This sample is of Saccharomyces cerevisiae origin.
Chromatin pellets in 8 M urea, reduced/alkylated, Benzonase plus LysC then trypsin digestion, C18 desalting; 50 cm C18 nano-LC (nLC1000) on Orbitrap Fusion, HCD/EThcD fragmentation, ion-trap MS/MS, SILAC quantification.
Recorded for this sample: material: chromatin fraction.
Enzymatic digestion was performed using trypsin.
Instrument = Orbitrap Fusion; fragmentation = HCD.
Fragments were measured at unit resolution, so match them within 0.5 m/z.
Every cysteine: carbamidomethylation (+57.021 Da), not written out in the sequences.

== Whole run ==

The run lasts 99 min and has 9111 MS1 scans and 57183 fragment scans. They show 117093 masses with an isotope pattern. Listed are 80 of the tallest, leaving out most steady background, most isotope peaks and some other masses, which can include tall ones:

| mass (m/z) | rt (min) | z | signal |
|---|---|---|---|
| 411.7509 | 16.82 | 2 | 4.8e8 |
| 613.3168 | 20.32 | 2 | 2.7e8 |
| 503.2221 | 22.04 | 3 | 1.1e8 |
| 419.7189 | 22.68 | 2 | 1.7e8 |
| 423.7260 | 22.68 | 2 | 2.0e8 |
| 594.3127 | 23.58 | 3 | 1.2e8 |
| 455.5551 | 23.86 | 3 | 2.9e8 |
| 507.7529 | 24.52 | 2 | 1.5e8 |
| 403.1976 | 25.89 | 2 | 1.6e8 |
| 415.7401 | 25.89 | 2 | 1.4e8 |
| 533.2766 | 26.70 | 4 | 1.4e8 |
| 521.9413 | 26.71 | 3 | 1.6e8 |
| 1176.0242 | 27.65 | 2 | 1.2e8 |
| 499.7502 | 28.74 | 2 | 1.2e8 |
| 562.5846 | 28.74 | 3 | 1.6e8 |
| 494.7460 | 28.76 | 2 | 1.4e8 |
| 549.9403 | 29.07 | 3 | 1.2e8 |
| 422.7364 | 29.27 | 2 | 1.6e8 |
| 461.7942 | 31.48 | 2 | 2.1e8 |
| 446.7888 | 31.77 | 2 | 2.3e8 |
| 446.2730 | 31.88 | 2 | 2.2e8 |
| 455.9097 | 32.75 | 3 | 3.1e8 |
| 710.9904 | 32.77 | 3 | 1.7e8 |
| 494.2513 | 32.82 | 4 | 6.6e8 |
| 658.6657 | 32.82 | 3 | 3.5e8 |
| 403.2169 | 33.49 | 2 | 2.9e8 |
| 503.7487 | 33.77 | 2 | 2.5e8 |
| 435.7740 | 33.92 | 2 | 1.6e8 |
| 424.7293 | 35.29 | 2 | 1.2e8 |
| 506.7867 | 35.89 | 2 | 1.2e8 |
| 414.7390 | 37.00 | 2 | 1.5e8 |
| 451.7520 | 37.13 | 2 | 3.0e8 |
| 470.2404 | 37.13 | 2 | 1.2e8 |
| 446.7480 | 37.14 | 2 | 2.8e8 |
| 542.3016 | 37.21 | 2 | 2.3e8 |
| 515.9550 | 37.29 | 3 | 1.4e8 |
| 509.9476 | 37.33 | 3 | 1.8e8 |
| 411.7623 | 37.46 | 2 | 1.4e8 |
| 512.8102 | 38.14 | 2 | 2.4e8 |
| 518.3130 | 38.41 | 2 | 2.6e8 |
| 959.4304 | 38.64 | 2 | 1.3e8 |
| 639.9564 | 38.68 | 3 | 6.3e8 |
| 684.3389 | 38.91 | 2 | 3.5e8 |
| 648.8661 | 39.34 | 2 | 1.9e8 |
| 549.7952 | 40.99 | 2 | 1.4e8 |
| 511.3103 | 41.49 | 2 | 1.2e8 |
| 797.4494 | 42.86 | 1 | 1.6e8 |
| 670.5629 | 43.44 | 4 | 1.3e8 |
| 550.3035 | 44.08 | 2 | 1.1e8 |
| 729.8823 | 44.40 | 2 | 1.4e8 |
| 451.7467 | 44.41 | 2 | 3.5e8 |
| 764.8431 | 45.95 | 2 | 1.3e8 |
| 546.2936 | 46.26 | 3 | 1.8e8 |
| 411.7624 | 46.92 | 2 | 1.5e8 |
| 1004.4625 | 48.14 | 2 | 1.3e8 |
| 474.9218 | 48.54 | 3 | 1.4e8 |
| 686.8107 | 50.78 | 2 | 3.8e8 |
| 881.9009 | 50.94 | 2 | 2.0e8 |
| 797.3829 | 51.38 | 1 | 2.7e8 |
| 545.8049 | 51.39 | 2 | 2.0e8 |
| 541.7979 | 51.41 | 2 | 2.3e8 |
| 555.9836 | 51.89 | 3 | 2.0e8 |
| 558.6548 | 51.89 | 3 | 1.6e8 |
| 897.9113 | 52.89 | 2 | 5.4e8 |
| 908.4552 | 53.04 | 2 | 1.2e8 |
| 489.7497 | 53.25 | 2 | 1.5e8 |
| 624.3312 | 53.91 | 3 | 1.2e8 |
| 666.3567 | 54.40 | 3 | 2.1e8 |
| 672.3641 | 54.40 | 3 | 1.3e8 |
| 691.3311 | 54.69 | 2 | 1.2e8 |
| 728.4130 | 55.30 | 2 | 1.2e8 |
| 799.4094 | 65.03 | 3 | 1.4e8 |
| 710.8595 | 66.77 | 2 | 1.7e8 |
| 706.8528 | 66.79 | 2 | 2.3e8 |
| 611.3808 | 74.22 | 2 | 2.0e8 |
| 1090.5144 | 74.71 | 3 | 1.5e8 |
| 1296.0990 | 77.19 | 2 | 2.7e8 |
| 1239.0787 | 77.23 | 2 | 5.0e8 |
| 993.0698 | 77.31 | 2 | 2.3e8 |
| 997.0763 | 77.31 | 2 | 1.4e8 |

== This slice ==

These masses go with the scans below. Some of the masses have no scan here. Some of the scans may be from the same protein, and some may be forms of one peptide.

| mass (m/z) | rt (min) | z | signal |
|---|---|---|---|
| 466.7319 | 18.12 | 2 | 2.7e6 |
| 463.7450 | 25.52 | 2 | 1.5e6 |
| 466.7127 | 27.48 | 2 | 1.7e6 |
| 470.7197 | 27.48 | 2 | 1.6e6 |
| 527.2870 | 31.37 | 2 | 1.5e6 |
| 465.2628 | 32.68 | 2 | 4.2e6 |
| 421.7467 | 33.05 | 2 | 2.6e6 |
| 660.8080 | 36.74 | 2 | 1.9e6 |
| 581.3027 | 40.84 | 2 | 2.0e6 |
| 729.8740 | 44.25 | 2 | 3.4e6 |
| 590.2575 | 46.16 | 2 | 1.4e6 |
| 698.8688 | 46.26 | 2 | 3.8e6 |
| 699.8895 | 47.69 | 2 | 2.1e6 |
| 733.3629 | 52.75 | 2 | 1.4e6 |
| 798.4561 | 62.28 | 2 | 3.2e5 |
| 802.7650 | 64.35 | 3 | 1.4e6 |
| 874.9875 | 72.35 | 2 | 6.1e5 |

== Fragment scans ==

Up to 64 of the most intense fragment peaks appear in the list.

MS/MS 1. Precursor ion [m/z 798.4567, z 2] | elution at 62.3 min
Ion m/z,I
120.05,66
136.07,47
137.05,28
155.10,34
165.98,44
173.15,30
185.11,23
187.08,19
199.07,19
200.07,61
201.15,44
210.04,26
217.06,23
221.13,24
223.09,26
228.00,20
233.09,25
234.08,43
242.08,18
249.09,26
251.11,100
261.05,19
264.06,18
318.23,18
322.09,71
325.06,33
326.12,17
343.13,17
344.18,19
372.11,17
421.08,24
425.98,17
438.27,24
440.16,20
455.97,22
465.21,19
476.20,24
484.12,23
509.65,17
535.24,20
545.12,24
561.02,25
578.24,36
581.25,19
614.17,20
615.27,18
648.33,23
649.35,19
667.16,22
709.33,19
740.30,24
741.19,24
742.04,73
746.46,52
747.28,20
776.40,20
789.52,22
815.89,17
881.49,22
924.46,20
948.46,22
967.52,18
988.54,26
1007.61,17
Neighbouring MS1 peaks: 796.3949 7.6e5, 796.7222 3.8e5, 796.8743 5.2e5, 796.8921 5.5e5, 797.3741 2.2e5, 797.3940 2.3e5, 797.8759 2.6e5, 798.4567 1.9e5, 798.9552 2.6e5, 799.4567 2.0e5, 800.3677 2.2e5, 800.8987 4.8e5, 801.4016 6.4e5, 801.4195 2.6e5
Peak assignments:
| m/z | ion |
|---|---|
| 155.10 | y1 |
| 318.23 | y2 |
| 465.21 | y3 |
| 578.24 | y4 |
| 948.46 | y7 |
| 742.04 | y12^2 |
| 251.11 | b2 |
| 322.09 | b3 |
| 421.08 | b4 |
| 535.24 | b5 |
| 648.33 | b6 |
| 233.09 | b2-18 |
| 223.09 | a2 |
| 789.52 | p-18^2 |
| 120.05 | Imm-F |
| 136.07 | Imm-Y |
Leading candidate: IHAVNLLQELFYK(+8.01)
Certainty: 0.99
Protein: eIF-2-alpha kinase activator GCN1 (GCN1, P33892)

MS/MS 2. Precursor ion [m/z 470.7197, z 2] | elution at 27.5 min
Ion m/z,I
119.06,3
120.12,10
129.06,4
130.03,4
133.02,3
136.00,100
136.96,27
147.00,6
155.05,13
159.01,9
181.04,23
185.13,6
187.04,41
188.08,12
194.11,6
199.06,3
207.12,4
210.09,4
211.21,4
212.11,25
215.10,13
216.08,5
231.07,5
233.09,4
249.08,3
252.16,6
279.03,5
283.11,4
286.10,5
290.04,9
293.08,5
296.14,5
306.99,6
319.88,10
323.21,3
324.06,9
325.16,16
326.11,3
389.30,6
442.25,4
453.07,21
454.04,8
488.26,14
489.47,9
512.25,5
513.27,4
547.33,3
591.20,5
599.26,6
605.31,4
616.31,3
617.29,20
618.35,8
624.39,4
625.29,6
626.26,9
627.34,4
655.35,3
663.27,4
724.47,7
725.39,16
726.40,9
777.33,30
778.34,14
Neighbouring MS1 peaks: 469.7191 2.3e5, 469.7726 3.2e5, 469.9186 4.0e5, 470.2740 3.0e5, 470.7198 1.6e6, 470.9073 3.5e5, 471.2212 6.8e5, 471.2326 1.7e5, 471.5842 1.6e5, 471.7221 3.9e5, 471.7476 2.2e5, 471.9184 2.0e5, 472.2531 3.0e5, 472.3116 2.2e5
Peak assignments:
| m/z | ion |
|---|---|
| 155.05 | y1 |
| 212.11 | y2 |
| 325.16 | y3 |
| 488.26 | y4 |
| 617.29 | y5 |
| 777.33 | y6 |
| 324.06 | b2 |
| 453.07 | b3 |
| 616.31 | b4 |
| 194.11 | y2-18 |
| 599.26 | y5-18 |
| 296.14 | a2 |
| 454.04 | b3 13C |
| 618.35 | y5 13C |
| 778.34 | y6 13C |
Leading candidate: YCEYLGK(+8.01)
Certainty: 0.99
Protein: eIF-2-alpha kinase activator GCN1 (GCN1, P33892)

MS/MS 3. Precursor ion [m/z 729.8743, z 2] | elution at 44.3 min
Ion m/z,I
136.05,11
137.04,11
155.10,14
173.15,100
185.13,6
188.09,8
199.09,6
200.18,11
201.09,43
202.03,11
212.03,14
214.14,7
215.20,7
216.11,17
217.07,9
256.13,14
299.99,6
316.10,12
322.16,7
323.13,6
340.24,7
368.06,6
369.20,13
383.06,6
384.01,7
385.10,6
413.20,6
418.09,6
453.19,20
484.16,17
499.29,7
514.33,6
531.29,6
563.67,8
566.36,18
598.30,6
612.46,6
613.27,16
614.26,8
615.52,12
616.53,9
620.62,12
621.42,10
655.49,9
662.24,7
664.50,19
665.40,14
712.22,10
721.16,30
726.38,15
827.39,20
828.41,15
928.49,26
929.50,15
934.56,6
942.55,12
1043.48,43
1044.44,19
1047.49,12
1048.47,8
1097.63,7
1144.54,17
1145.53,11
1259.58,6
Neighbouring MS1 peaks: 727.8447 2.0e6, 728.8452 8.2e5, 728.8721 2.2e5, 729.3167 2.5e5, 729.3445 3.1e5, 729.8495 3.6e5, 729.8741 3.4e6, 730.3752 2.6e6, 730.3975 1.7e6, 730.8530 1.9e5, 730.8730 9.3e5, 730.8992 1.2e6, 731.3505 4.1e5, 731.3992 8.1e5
Peak assignments:
| m/z | ion |
|---|---|
| 155.10 | y1 |
| 256.13 | y2 |
| 369.20 | y3 |
| 484.16 | y4 |
| 613.27 | y5 |
| 726.38 | y6 |
| 827.39 | y7 |
| 928.49 | y8 |
| 1043.48 | y9 |
| 1144.54 | y10 |
| 201.09 | b2 |
| 531.29 | b5 |
| 173.15 | a2 |
| 721.16 | p-18^2 |
| 929.50 | y8 13C |
| 1044.44 | y9 13C |
| 1145.53 | y10 13C |
Leading candidate: ISNTDTTLEDLTK(+8.01)
Certainty: 0.99
Protein: eIF-2-alpha kinase activator GCN1 (GCN1, P33892)

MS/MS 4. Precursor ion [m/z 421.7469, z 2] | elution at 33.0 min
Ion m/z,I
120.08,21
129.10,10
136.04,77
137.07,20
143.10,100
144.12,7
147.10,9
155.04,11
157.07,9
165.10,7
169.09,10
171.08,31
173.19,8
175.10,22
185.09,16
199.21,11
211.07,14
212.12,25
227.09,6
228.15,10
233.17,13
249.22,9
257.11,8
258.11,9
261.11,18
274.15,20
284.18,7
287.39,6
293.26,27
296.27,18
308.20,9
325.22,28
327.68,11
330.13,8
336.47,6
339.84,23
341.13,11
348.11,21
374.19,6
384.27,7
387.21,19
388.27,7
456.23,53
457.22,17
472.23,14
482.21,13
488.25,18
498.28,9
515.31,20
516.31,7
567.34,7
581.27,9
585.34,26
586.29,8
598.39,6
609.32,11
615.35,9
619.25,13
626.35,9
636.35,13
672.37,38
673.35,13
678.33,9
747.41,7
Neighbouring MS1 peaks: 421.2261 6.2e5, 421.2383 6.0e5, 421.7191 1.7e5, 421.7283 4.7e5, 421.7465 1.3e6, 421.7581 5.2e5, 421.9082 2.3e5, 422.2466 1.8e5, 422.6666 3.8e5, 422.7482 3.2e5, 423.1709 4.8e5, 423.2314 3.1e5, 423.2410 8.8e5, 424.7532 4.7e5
Peak assignments:
| m/z | ion |
|---|---|
| 155.04 | y1 |
| 212.12 | y2 |
| 325.22 | y3 |
| 488.25 | y4 |
| 585.34 | y5 |
| 293.26 | y5^2 |
| 672.37 | y6 |
| 171.08 | b2 |
| 258.11 | b3 |
| 308.20 | y3-17 |
| 567.34 | y5-18 |
| 384.27 | y7-18^2 |
| 143.10 | a2 |
| 136.04 | Imm-Y |
| 586.29 | y5 13C |
| 673.35 | y6 13C |
Leading candidate: GLSPYIGK(+8.01)
Certainty: 0.99
Protein: eIF-2-alpha kinase activator GCN1 (GCN1, P33892)

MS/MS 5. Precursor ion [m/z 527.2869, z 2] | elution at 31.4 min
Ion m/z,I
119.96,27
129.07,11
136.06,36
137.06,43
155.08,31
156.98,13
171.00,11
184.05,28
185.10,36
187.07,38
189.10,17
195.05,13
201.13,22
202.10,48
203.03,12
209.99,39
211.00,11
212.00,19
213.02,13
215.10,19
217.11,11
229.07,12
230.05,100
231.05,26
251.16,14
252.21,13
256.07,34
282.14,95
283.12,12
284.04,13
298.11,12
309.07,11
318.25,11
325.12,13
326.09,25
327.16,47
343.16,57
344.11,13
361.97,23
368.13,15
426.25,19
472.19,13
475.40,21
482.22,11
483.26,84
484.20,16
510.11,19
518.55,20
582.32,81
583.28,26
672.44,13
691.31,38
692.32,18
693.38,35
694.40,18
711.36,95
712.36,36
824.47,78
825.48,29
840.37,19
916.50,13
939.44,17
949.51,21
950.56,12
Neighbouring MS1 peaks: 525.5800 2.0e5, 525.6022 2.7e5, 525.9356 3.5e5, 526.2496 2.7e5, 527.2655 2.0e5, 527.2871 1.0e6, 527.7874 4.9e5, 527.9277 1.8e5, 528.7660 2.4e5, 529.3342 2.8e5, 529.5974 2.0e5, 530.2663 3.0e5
Peak assignments:
| m/z | ion |
|---|---|
| 155.08 | y1 |
| 256.07 | y2 |
| 327.16 | y3 |
| 426.25 | y4 |
| 483.26 | y5 |
| 582.32 | y6 |
| 711.36 | y7 |
| 824.47 | y8 |
| 939.44 | y9 |
| 230.05 | b2 |
| 343.16 | b3 |
| 472.19 | b4 |
| 137.06 | y1-18 |
| 212.00 | b2-18 |
| 325.12 | b3-18 |
| 326.09 | b3-17 |
| 202.10 | a2 |
| 484.20 | y5 13C |
| 583.28 | y6 13C |
| 712.36 | y7 13C |
| 825.48 | y8 13C |
Leading candidate: NDLEVGVATK(+8.01)
Certainty: 0.99
Protein: Proteasome subunit alpha type-1 (SCL1, P21243)

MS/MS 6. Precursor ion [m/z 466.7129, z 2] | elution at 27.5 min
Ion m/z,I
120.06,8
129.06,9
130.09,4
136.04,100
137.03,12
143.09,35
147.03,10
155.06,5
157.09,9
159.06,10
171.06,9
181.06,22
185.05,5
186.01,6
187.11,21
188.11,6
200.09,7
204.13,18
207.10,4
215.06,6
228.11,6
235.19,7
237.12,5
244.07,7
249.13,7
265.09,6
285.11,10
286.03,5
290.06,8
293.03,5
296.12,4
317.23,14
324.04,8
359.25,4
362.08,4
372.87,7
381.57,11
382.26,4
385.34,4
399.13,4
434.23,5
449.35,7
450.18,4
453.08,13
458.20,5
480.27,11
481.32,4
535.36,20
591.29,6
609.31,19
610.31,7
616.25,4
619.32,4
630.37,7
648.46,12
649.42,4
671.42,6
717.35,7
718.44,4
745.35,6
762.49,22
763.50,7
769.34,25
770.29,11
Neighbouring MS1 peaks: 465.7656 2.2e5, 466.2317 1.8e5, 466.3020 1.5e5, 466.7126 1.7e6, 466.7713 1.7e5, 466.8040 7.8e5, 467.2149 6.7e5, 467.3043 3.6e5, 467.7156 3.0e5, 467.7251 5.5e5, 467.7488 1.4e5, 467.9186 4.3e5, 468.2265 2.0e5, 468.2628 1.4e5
Relative to scan 2, the neutral mass is about 8.01 Da lighter. Shared peaks include scan 2's b2, b3 and b4. Moved by the same mass: scan 2's y1 to 147.03, y2 to 204.13, y3 to 317.23, y4 to 480.27, y5 to 609.31.
Peak assignments:
| m/z | ion |
|---|---|
| 147.03 | y1 |
| 204.13 | y2 |
| 317.23 | y3 |
| 480.27 | y4 |
| 609.31 | y5 |
| 769.34 | y6 |
| 324.04 | b2 |
| 453.08 | b3 |
| 616.25 | b4 |
| 129.06 | y1-18 |
| 187.11 | y2-17 |
| 591.29 | y5-18 |
| 296.12 | a2 |
| 481.32 | y4 13C |
| 610.31 | y5 13C |
| 770.29 | y6 13C |
Leading candidate: YCEYLGK
Certainty: 0.99
Protein: eIF-2-alpha kinase activator GCN1 (GCN1, P33892)

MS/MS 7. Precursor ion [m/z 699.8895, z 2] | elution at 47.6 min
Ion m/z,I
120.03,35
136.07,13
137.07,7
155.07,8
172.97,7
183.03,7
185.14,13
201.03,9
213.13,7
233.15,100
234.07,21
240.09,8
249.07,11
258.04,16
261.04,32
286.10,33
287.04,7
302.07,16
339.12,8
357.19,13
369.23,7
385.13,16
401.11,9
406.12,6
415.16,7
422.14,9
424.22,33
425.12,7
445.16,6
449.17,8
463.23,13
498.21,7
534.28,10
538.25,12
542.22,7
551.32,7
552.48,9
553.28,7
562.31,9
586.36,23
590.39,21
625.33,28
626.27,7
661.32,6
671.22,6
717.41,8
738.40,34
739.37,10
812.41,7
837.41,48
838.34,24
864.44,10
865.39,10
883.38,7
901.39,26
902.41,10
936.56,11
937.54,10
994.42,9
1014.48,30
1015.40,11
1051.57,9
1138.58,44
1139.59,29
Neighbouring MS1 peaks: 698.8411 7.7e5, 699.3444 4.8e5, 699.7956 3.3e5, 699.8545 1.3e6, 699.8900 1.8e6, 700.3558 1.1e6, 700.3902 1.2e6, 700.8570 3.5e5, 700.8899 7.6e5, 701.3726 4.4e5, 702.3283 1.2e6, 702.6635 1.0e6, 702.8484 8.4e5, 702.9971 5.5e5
Peak assignments:
| m/z | ion |
|---|---|
| 155.07 | y1 |
| 424.22 | y4 |
| 538.25 | y5 |
| 625.33 | y6 |
| 738.40 | y7 |
| 837.41 | y8 |
| 936.56 | y9 |
| 1051.57 | y10 |
| 1138.58 | y11 |
| 261.04 | b2 |
| 463.23 | b4 |
| 562.31 | b5 |
| 661.32 | b6 |
| 406.12 | y4-18 |
| 445.16 | b4-18 |
| 233.15 | a2 |
| 534.28 | a5 |
| 425.12 | y4 13C |
| 739.37 | y7 13C |
| 838.34 | y8 13C |
| 1139.59 | y11 13C |
Leading candidate: FISDVVISNPATK(+8.01)
Certainty: 0.99
Protein: eIF-2-alpha kinase activator GCN1 (GCN1, P33892)

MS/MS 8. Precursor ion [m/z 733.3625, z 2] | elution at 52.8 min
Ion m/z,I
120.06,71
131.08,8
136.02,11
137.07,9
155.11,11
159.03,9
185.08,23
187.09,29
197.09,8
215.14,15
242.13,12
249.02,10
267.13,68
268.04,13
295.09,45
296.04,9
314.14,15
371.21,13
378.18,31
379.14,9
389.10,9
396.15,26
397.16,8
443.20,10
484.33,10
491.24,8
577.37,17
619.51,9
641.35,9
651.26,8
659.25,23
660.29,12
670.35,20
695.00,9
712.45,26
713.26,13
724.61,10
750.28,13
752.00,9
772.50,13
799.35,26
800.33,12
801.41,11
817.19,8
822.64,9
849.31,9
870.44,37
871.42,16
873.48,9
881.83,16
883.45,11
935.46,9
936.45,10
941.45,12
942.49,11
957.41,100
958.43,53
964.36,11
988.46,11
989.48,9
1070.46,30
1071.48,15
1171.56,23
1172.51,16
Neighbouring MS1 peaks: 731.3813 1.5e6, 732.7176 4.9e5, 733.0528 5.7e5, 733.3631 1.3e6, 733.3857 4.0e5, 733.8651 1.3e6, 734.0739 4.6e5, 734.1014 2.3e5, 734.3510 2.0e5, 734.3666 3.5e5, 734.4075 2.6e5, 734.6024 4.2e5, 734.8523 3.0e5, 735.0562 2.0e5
Peak assignments:
| m/z | ion |
|---|---|
| 185.08 | y1 |
| 314.14 | y2 |
| 443.20 | y3 |
| 670.35 | y5 |
| 799.35 | y6 |
| 870.44 | y7 |
| 957.41 | y8 |
| 1070.46 | y9 |
| 1171.56 | y10 |
| 295.09 | b2 |
| 396.15 | b3 |
| 378.18 | b3-18 |
| 491.24 | b4-18 |
| 267.13 | a2 |
| 724.61 | p-18^2 |
| 379.14 | b3-18 13C |
| 397.16 | b3 13C |
| 800.33 | y6 13C |
| 871.42 | y7 13C |
| 958.43 | y8 13C |
| 1071.48 | y9 13C |
| 1172.51 | y10 13C |
Leading candidate: FFTLSAENIEER(+10.01)
Certainty: 0.99
Protein: Proteasome subunit alpha type-1 (SCL1, P21243)

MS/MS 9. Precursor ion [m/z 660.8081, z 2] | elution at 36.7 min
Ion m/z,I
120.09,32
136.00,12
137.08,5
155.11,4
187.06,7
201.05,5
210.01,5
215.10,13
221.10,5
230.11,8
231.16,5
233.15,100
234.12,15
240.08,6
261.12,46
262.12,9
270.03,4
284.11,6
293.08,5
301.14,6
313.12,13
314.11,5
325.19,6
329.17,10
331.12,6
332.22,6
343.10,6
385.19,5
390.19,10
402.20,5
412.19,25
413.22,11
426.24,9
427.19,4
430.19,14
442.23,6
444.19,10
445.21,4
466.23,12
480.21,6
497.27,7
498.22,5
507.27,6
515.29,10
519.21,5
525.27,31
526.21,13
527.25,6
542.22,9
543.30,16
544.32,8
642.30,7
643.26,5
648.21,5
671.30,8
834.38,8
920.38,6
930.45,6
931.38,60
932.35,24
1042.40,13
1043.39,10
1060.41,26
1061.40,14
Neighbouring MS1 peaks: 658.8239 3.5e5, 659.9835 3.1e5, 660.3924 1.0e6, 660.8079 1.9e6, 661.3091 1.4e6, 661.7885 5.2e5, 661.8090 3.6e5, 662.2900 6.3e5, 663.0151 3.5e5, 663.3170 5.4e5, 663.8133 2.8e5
Peak assignments:
| m/z | ion |
|---|---|
| 155.11 | y1 |
| 284.11 | y2 |
| 413.22 | y3 |
| 542.22 | y4 |
| 671.30 | y5 |
| 834.38 | y6 |
| 931.38 | y7 |
| 466.23 | y7^2 |
| 1060.41 | y8 |
| 261.12 | b2 |
| 390.19 | b3 |
| 525.27 | y4-17 |
| 1042.40 | y8-18 |
| 233.15 | a2 |
| 136.00 | Imm-Y |
| 526.21 | y4-17 13C |
| 932.35 | y7 13C |
| 1061.40 | y8 13C |
Leading candidate: FIEPYEEEEK(+8.01)
Certainty: 0.99
Protein: Serine palmitoyltransferase 1 (LCB1, P25045)

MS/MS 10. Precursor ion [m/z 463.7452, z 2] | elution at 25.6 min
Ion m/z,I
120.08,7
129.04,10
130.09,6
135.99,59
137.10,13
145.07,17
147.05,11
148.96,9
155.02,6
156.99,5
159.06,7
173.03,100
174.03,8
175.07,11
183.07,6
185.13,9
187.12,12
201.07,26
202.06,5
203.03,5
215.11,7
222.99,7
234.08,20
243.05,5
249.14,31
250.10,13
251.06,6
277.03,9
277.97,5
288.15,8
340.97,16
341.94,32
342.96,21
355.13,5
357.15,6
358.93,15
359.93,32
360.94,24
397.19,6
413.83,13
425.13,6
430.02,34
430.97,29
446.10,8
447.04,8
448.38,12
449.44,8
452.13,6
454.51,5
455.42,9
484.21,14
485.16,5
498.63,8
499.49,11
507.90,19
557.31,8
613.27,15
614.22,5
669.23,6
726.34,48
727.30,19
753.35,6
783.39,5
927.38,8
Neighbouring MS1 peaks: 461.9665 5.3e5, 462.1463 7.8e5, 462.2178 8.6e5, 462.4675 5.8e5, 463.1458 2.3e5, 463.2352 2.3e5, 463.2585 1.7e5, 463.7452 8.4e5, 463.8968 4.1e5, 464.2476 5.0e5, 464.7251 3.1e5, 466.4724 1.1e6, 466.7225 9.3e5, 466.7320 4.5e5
Peak assignments:
| m/z | ion |
|---|---|
| 147.05 | y1 |
| 234.08 | y2 |
| 397.19 | y3 |
| 484.21 | y4 |
| 613.27 | y5 |
| 726.34 | y6 |
| 201.07 | b2 |
| 129.04 | y1-18 |
| 183.07 | b2-18 |
| 425.13 | b4-18 |
| 173.03 | a2 |
| 135.99 | Imm-Y |
| 485.16 | y4 13C |
| 614.22 | y5 13C |
| 727.30 | y6 13C |
Leading candidate: TVLESYSK
Certainty: 0.99
Protein: eIF-2-alpha kinase activator GCN1 (GCN1, P33892)

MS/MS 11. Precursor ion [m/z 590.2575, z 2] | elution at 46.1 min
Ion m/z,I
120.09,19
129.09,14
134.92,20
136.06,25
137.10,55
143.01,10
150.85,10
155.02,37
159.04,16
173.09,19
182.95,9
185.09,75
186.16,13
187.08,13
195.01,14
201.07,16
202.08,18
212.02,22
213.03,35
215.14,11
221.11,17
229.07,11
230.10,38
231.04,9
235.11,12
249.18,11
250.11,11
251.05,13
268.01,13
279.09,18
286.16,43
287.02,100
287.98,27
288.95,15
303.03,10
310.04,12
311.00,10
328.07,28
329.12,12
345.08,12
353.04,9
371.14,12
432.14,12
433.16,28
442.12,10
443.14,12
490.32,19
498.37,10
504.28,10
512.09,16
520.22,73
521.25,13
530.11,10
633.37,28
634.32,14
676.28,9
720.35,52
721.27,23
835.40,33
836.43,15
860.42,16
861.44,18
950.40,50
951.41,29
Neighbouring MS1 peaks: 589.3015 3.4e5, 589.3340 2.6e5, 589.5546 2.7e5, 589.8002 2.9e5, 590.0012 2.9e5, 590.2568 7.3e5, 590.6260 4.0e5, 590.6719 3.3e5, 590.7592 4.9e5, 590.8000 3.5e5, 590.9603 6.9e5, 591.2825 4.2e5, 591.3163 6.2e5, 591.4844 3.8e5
Peak assignments:
| m/z | ion |
|---|---|
| 155.02 | y1 |
| 286.16 | y2 |
| 433.16 | y3 |
| 520.22 | y4 |
| 633.37 | y5 |
| 720.35 | y6 |
| 835.40 | y7 |
| 950.40 | y8 |
| 230.10 | b2 |
| 345.08 | b3 |
| 137.10 | y1-18 |
| 212.02 | b2-18 |
| 213.03 | b2-17 |
| 328.07 | b3-17 |
| 442.12 | b4-18 |
| 443.14 | b4-17 |
| 530.11 | b5-17 |
| 202.08 | a2 |
| 432.14 | a4 |
| 120.09 | Imm-F |
| 521.25 | y4 13C |
| 634.32 | y5 13C |
| 721.27 | y6 13C |
| 836.43 | y7 13C |
| 951.41 | y8 13C |
Leading candidate: DNDDSISFMK(+8.01)
Certainty: 0.99
Protein: eIF-2-alpha kinase activator GCN1 (GCN1, P33892)

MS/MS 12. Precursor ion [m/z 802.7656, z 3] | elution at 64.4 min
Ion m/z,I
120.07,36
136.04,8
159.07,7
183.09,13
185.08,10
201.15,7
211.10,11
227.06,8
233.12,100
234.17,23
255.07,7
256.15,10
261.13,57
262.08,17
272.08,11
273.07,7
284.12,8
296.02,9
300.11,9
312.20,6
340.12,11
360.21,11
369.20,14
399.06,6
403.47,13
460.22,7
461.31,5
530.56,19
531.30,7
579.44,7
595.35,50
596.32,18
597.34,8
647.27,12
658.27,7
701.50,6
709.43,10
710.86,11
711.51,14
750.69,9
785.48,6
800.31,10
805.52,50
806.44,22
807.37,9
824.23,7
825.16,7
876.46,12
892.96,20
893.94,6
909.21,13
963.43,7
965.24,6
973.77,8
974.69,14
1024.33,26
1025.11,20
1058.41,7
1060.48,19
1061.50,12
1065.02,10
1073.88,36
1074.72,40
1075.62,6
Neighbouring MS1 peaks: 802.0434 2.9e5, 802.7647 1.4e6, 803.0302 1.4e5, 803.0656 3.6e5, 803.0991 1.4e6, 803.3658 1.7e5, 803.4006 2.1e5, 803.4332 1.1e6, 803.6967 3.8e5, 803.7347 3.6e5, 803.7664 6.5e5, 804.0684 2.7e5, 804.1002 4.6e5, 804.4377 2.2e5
Peak assignments:
| m/z | ion |
|---|---|
| 256.15 | y2 |
| 369.20 | y3 |
| 185.08 | y3^2 |
| 595.35 | y5 |
| 805.52 | y7 |
| 403.47 | y7^2 |
| 876.46 | y8 |
| 750.69 | y14^2 |
| 909.21 | y17^2 |
| 973.77 | y18^2 |
| 1024.33 | y19^2 |
| 1073.88 | y20^2 |
| 261.13 | b2 |
| 360.21 | b3 |
| 647.27 | b6 |
| 709.43 | b13^2 |
| 233.12 | a2 |
| 120.07 | Imm-F |
| 596.32 | y5 13C |
| 806.44 | y7 13C |
Leading candidate: FIVTEGIFHNSGDLAPLPELTK(+8.01)
Certainty: 0.99
Protein: Serine palmitoyltransferase 1 (LCB1, P25045)

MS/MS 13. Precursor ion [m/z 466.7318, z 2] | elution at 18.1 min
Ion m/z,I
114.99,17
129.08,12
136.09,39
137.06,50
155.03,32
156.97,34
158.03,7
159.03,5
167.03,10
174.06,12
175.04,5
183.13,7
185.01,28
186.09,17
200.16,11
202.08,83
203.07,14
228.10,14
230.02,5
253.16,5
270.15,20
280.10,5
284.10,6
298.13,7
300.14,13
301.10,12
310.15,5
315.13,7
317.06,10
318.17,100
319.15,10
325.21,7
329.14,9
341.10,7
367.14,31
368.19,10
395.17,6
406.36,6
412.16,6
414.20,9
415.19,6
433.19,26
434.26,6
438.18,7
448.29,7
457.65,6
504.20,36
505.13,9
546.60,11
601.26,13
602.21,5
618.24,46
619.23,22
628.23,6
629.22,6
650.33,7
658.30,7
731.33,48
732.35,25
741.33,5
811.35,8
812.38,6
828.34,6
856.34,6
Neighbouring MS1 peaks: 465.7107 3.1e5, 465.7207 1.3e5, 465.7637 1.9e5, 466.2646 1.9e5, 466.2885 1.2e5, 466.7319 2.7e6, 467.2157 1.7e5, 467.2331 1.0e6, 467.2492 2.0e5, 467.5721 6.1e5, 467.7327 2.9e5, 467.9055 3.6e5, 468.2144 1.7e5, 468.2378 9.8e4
Peak assignments:
| m/z | ion |
|---|---|
| 155.03 | y1 |
| 318.17 | y2 |
| 433.19 | y3 |
| 504.20 | y4 |
| 618.24 | y5 |
| 731.33 | y6 |
| 202.08 | b2 |
| 315.13 | b3 |
| 137.06 | y1-18 |
| 300.14 | y2-18 |
| 601.26 | y5-17 |
| 828.34 | y7-17 |
| 414.20 | y7-18^2 |
| 185.01 | b2-17 |
| 298.13 | b3-17 |
| 412.16 | b4-17 |
| 174.06 | a2 |
| 457.65 | p-18^2 |
| 136.09 | Imm-Y |
| 434.26 | y3 13C |
| 505.13 | y4 13C |
| 602.21 | y5-17 13C |
| 619.23 | y5 13C |
| 732.35 | y6 13C |
Leading candidate: SNLNADYK(+8.01)
Certainty: 0.99
Protein: eIF-2-alpha kinase activator GCN1 (GCN1, P33892)

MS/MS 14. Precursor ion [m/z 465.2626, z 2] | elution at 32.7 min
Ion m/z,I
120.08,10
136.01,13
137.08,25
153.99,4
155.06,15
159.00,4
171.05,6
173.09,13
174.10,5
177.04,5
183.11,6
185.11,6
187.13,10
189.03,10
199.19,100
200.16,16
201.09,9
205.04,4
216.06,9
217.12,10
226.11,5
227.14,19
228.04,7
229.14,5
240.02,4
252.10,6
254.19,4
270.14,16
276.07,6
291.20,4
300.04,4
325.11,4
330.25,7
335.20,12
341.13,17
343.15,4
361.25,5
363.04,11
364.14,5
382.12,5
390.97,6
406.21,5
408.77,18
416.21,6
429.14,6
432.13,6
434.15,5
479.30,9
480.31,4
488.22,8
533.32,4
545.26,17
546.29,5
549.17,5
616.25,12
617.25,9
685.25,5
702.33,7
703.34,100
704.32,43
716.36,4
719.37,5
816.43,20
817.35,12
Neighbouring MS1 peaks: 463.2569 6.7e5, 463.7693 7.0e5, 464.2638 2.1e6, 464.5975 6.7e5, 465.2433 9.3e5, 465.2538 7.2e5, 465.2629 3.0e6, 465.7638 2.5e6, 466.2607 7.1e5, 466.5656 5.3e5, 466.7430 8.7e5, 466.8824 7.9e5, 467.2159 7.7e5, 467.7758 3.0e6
Peak assignments:
| m/z | ion |
|---|---|
| 155.06 | y1 |
| 270.14 | y2 |
| 341.13 | y3 |
| 488.22 | y4 |
| 545.26 | y5 |
| 616.25 | y6 |
| 703.34 | y7 |
| 816.43 | y8 |
| 408.77 | y8^2 |
| 227.14 | b2 |
| 137.08 | y1-18 |
| 252.10 | y2-18 |
| 685.25 | y7-18 |
| 199.19 | a2 |
| 120.08 | Imm-F |
| 546.29 | y5 13C |
| 704.32 | y7 13C |
| 817.35 | y8 13C |
Leading candidate: IISAGFADK(+8.01)
Certainty: 0.99
Protein: eIF-2-alpha kinase activator GCN1 (GCN1, P33892)

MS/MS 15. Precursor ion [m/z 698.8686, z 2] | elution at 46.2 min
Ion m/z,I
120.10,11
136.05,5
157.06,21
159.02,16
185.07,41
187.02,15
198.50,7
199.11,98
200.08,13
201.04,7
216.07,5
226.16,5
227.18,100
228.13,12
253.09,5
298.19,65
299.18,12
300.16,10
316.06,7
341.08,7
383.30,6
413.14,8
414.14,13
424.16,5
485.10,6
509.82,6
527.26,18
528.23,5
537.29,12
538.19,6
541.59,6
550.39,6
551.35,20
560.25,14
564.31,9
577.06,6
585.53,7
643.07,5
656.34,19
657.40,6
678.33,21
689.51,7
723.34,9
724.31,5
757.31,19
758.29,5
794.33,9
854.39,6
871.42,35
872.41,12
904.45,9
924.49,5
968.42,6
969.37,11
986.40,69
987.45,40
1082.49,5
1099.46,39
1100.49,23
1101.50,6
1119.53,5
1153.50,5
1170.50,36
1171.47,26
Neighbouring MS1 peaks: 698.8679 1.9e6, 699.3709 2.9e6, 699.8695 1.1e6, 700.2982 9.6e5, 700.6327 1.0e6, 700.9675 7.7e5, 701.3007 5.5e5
Peak assignments:
| m/z | ion |
|---|---|
| 185.07 | y1 |
| 414.14 | y3 |
| 527.26 | y4 |
| 656.34 | y5 |
| 757.31 | y6 |
| 871.42 | y7 |
| 986.40 | y8 |
| 1099.46 | y9 |
| 550.39 | y9^2 |
| 1170.50 | y10 |
| 227.18 | b2 |
| 298.19 | b3 |
| 854.39 | y7-17 |
| 968.42 | y8-18 |
| 969.37 | y8-17 |
| 1082.49 | y9-17 |
| 1153.50 | y10-17 |
| 723.34 | b7-18 |
| 199.11 | a2 |
| 383.30 | a4 |
| 528.23 | y4 13C |
| 657.40 | y5 13C |
| 758.29 | y6 13C |
| 872.41 | y7 13C |
| 987.45 | y8 13C |
| 1100.49 | y9 13C |
| 1171.47 | y10 13C |
Leading candidate: ILALDNTELNDR(+10.01)
Certainty: 0.99
Protein: eIF-2-alpha kinase activator GCN1 (GCN1, P33892)

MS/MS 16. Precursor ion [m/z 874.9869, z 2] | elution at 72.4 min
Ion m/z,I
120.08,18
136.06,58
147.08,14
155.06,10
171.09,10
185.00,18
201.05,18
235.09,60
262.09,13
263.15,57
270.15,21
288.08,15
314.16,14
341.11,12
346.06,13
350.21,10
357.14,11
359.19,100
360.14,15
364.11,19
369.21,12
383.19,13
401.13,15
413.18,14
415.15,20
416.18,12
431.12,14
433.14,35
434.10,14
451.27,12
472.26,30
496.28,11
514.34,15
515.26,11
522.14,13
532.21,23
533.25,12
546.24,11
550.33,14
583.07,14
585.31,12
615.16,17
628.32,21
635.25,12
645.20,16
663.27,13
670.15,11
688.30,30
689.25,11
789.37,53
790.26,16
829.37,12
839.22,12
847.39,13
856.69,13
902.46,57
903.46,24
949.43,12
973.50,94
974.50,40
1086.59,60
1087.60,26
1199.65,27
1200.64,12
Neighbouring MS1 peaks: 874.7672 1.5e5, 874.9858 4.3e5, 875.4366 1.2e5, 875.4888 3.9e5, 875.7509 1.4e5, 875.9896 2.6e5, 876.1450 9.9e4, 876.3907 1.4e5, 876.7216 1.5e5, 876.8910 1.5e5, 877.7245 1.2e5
Peak assignments:
| m/z | ion |
|---|---|
| 147.08 | y1 |
| 262.09 | y2 |
| 359.19 | y3 |
| 472.26 | y4 |
| 688.30 | y6 |
| 789.37 | y7 |
| 902.46 | y8 |
| 973.50 | y9 |
| 1086.59 | y10 |
| 1199.65 | y11 |
| 263.15 | b2 |
| 364.11 | b3 |
| 451.27 | b4 |
| 550.33 | b5 |
| 663.27 | b6 |
| 847.39 | b8 |
| 346.06 | b3-18 |
| 433.14 | b4-18 |
| 532.21 | b5-18 |
| 829.37 | b8-18 |
| 235.09 | a2 |
| 360.14 | y3 13C |
| 434.10 | b4-18 13C |
| 689.25 | y6 13C |
| 790.26 | y7 13C |
| 903.46 | y8 13C |
| 974.50 | y9 13C |
| 1087.60 | y10 13C |
| 1200.64 | y11 13C |
Leading candidate: YVTSVLLAITSELPDK
Certainty: 0.99
Protein: eIF-2-alpha kinase activator GCN1 (GCN1, P33892)

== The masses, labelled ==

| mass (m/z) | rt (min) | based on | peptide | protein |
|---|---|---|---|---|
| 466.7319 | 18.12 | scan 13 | SNLNADYK(+8.01) | GCN1 |
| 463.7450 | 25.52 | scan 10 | TVLESYSK | GCN1 |
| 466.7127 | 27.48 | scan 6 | YCEYLGK | GCN1 |
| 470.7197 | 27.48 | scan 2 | YCEYLGK(+8.01) | GCN1 |
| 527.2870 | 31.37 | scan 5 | NDLEVGVATK(+8.01) | SCL1 |
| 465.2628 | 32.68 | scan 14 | IISAGFADK(+8.01) | GCN1 |
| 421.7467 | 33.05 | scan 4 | GLSPYIGK(+8.01) | GCN1 |
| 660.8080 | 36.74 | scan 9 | FIEPYEEEEK(+8.01) | LCB1 |
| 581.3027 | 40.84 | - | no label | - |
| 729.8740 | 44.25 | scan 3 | ISNTDTTLEDLTK(+8.01) | GCN1 |
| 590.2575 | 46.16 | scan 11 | DNDDSISFMK(+8.01) | GCN1 |
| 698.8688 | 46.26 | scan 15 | ILALDNTELNDR(+10.01) | GCN1 |
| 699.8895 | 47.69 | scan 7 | FISDVVISNPATK(+8.01) | GCN1 |
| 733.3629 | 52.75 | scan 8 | FFTLSAENIEER(+10.01) | SCL1 |
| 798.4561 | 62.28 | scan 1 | IHAVNLLQELFYK(+8.01) | GCN1 |
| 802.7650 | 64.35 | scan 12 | FIVTEGIFHNSGDLAPLPELTK(+8.01) | LCB1 |
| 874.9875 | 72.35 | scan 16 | YVTSVLLAITSELPDK | GCN1 |

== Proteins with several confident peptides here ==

- Scans 1, 2, 3, 4, 6, 7, 10, 11, 13, 14, 15 and 16: 11 peptides of eIF-2-alpha kinase activator GCN1 (GCN1, P33892). These scans cover residues 91-103, 189-198, 203-210, 251-257, 364-376, 387-394, 418-425, 456-464, 524-535, 568-580 and 612-627 of its 2672 residues.
- Scans 5 and 8: 2 peptides of Proteasome subunit alpha type-1 (SCL1, P21243). These scans cover residues 221-230 and 233-244 of its 252 residues.
- Scans 9 and 12: 2 peptides of Serine palmitoyltransferase 1 (LCB1, P25045). These scans cover residues 287-308 and 481-490 of its 558 residues.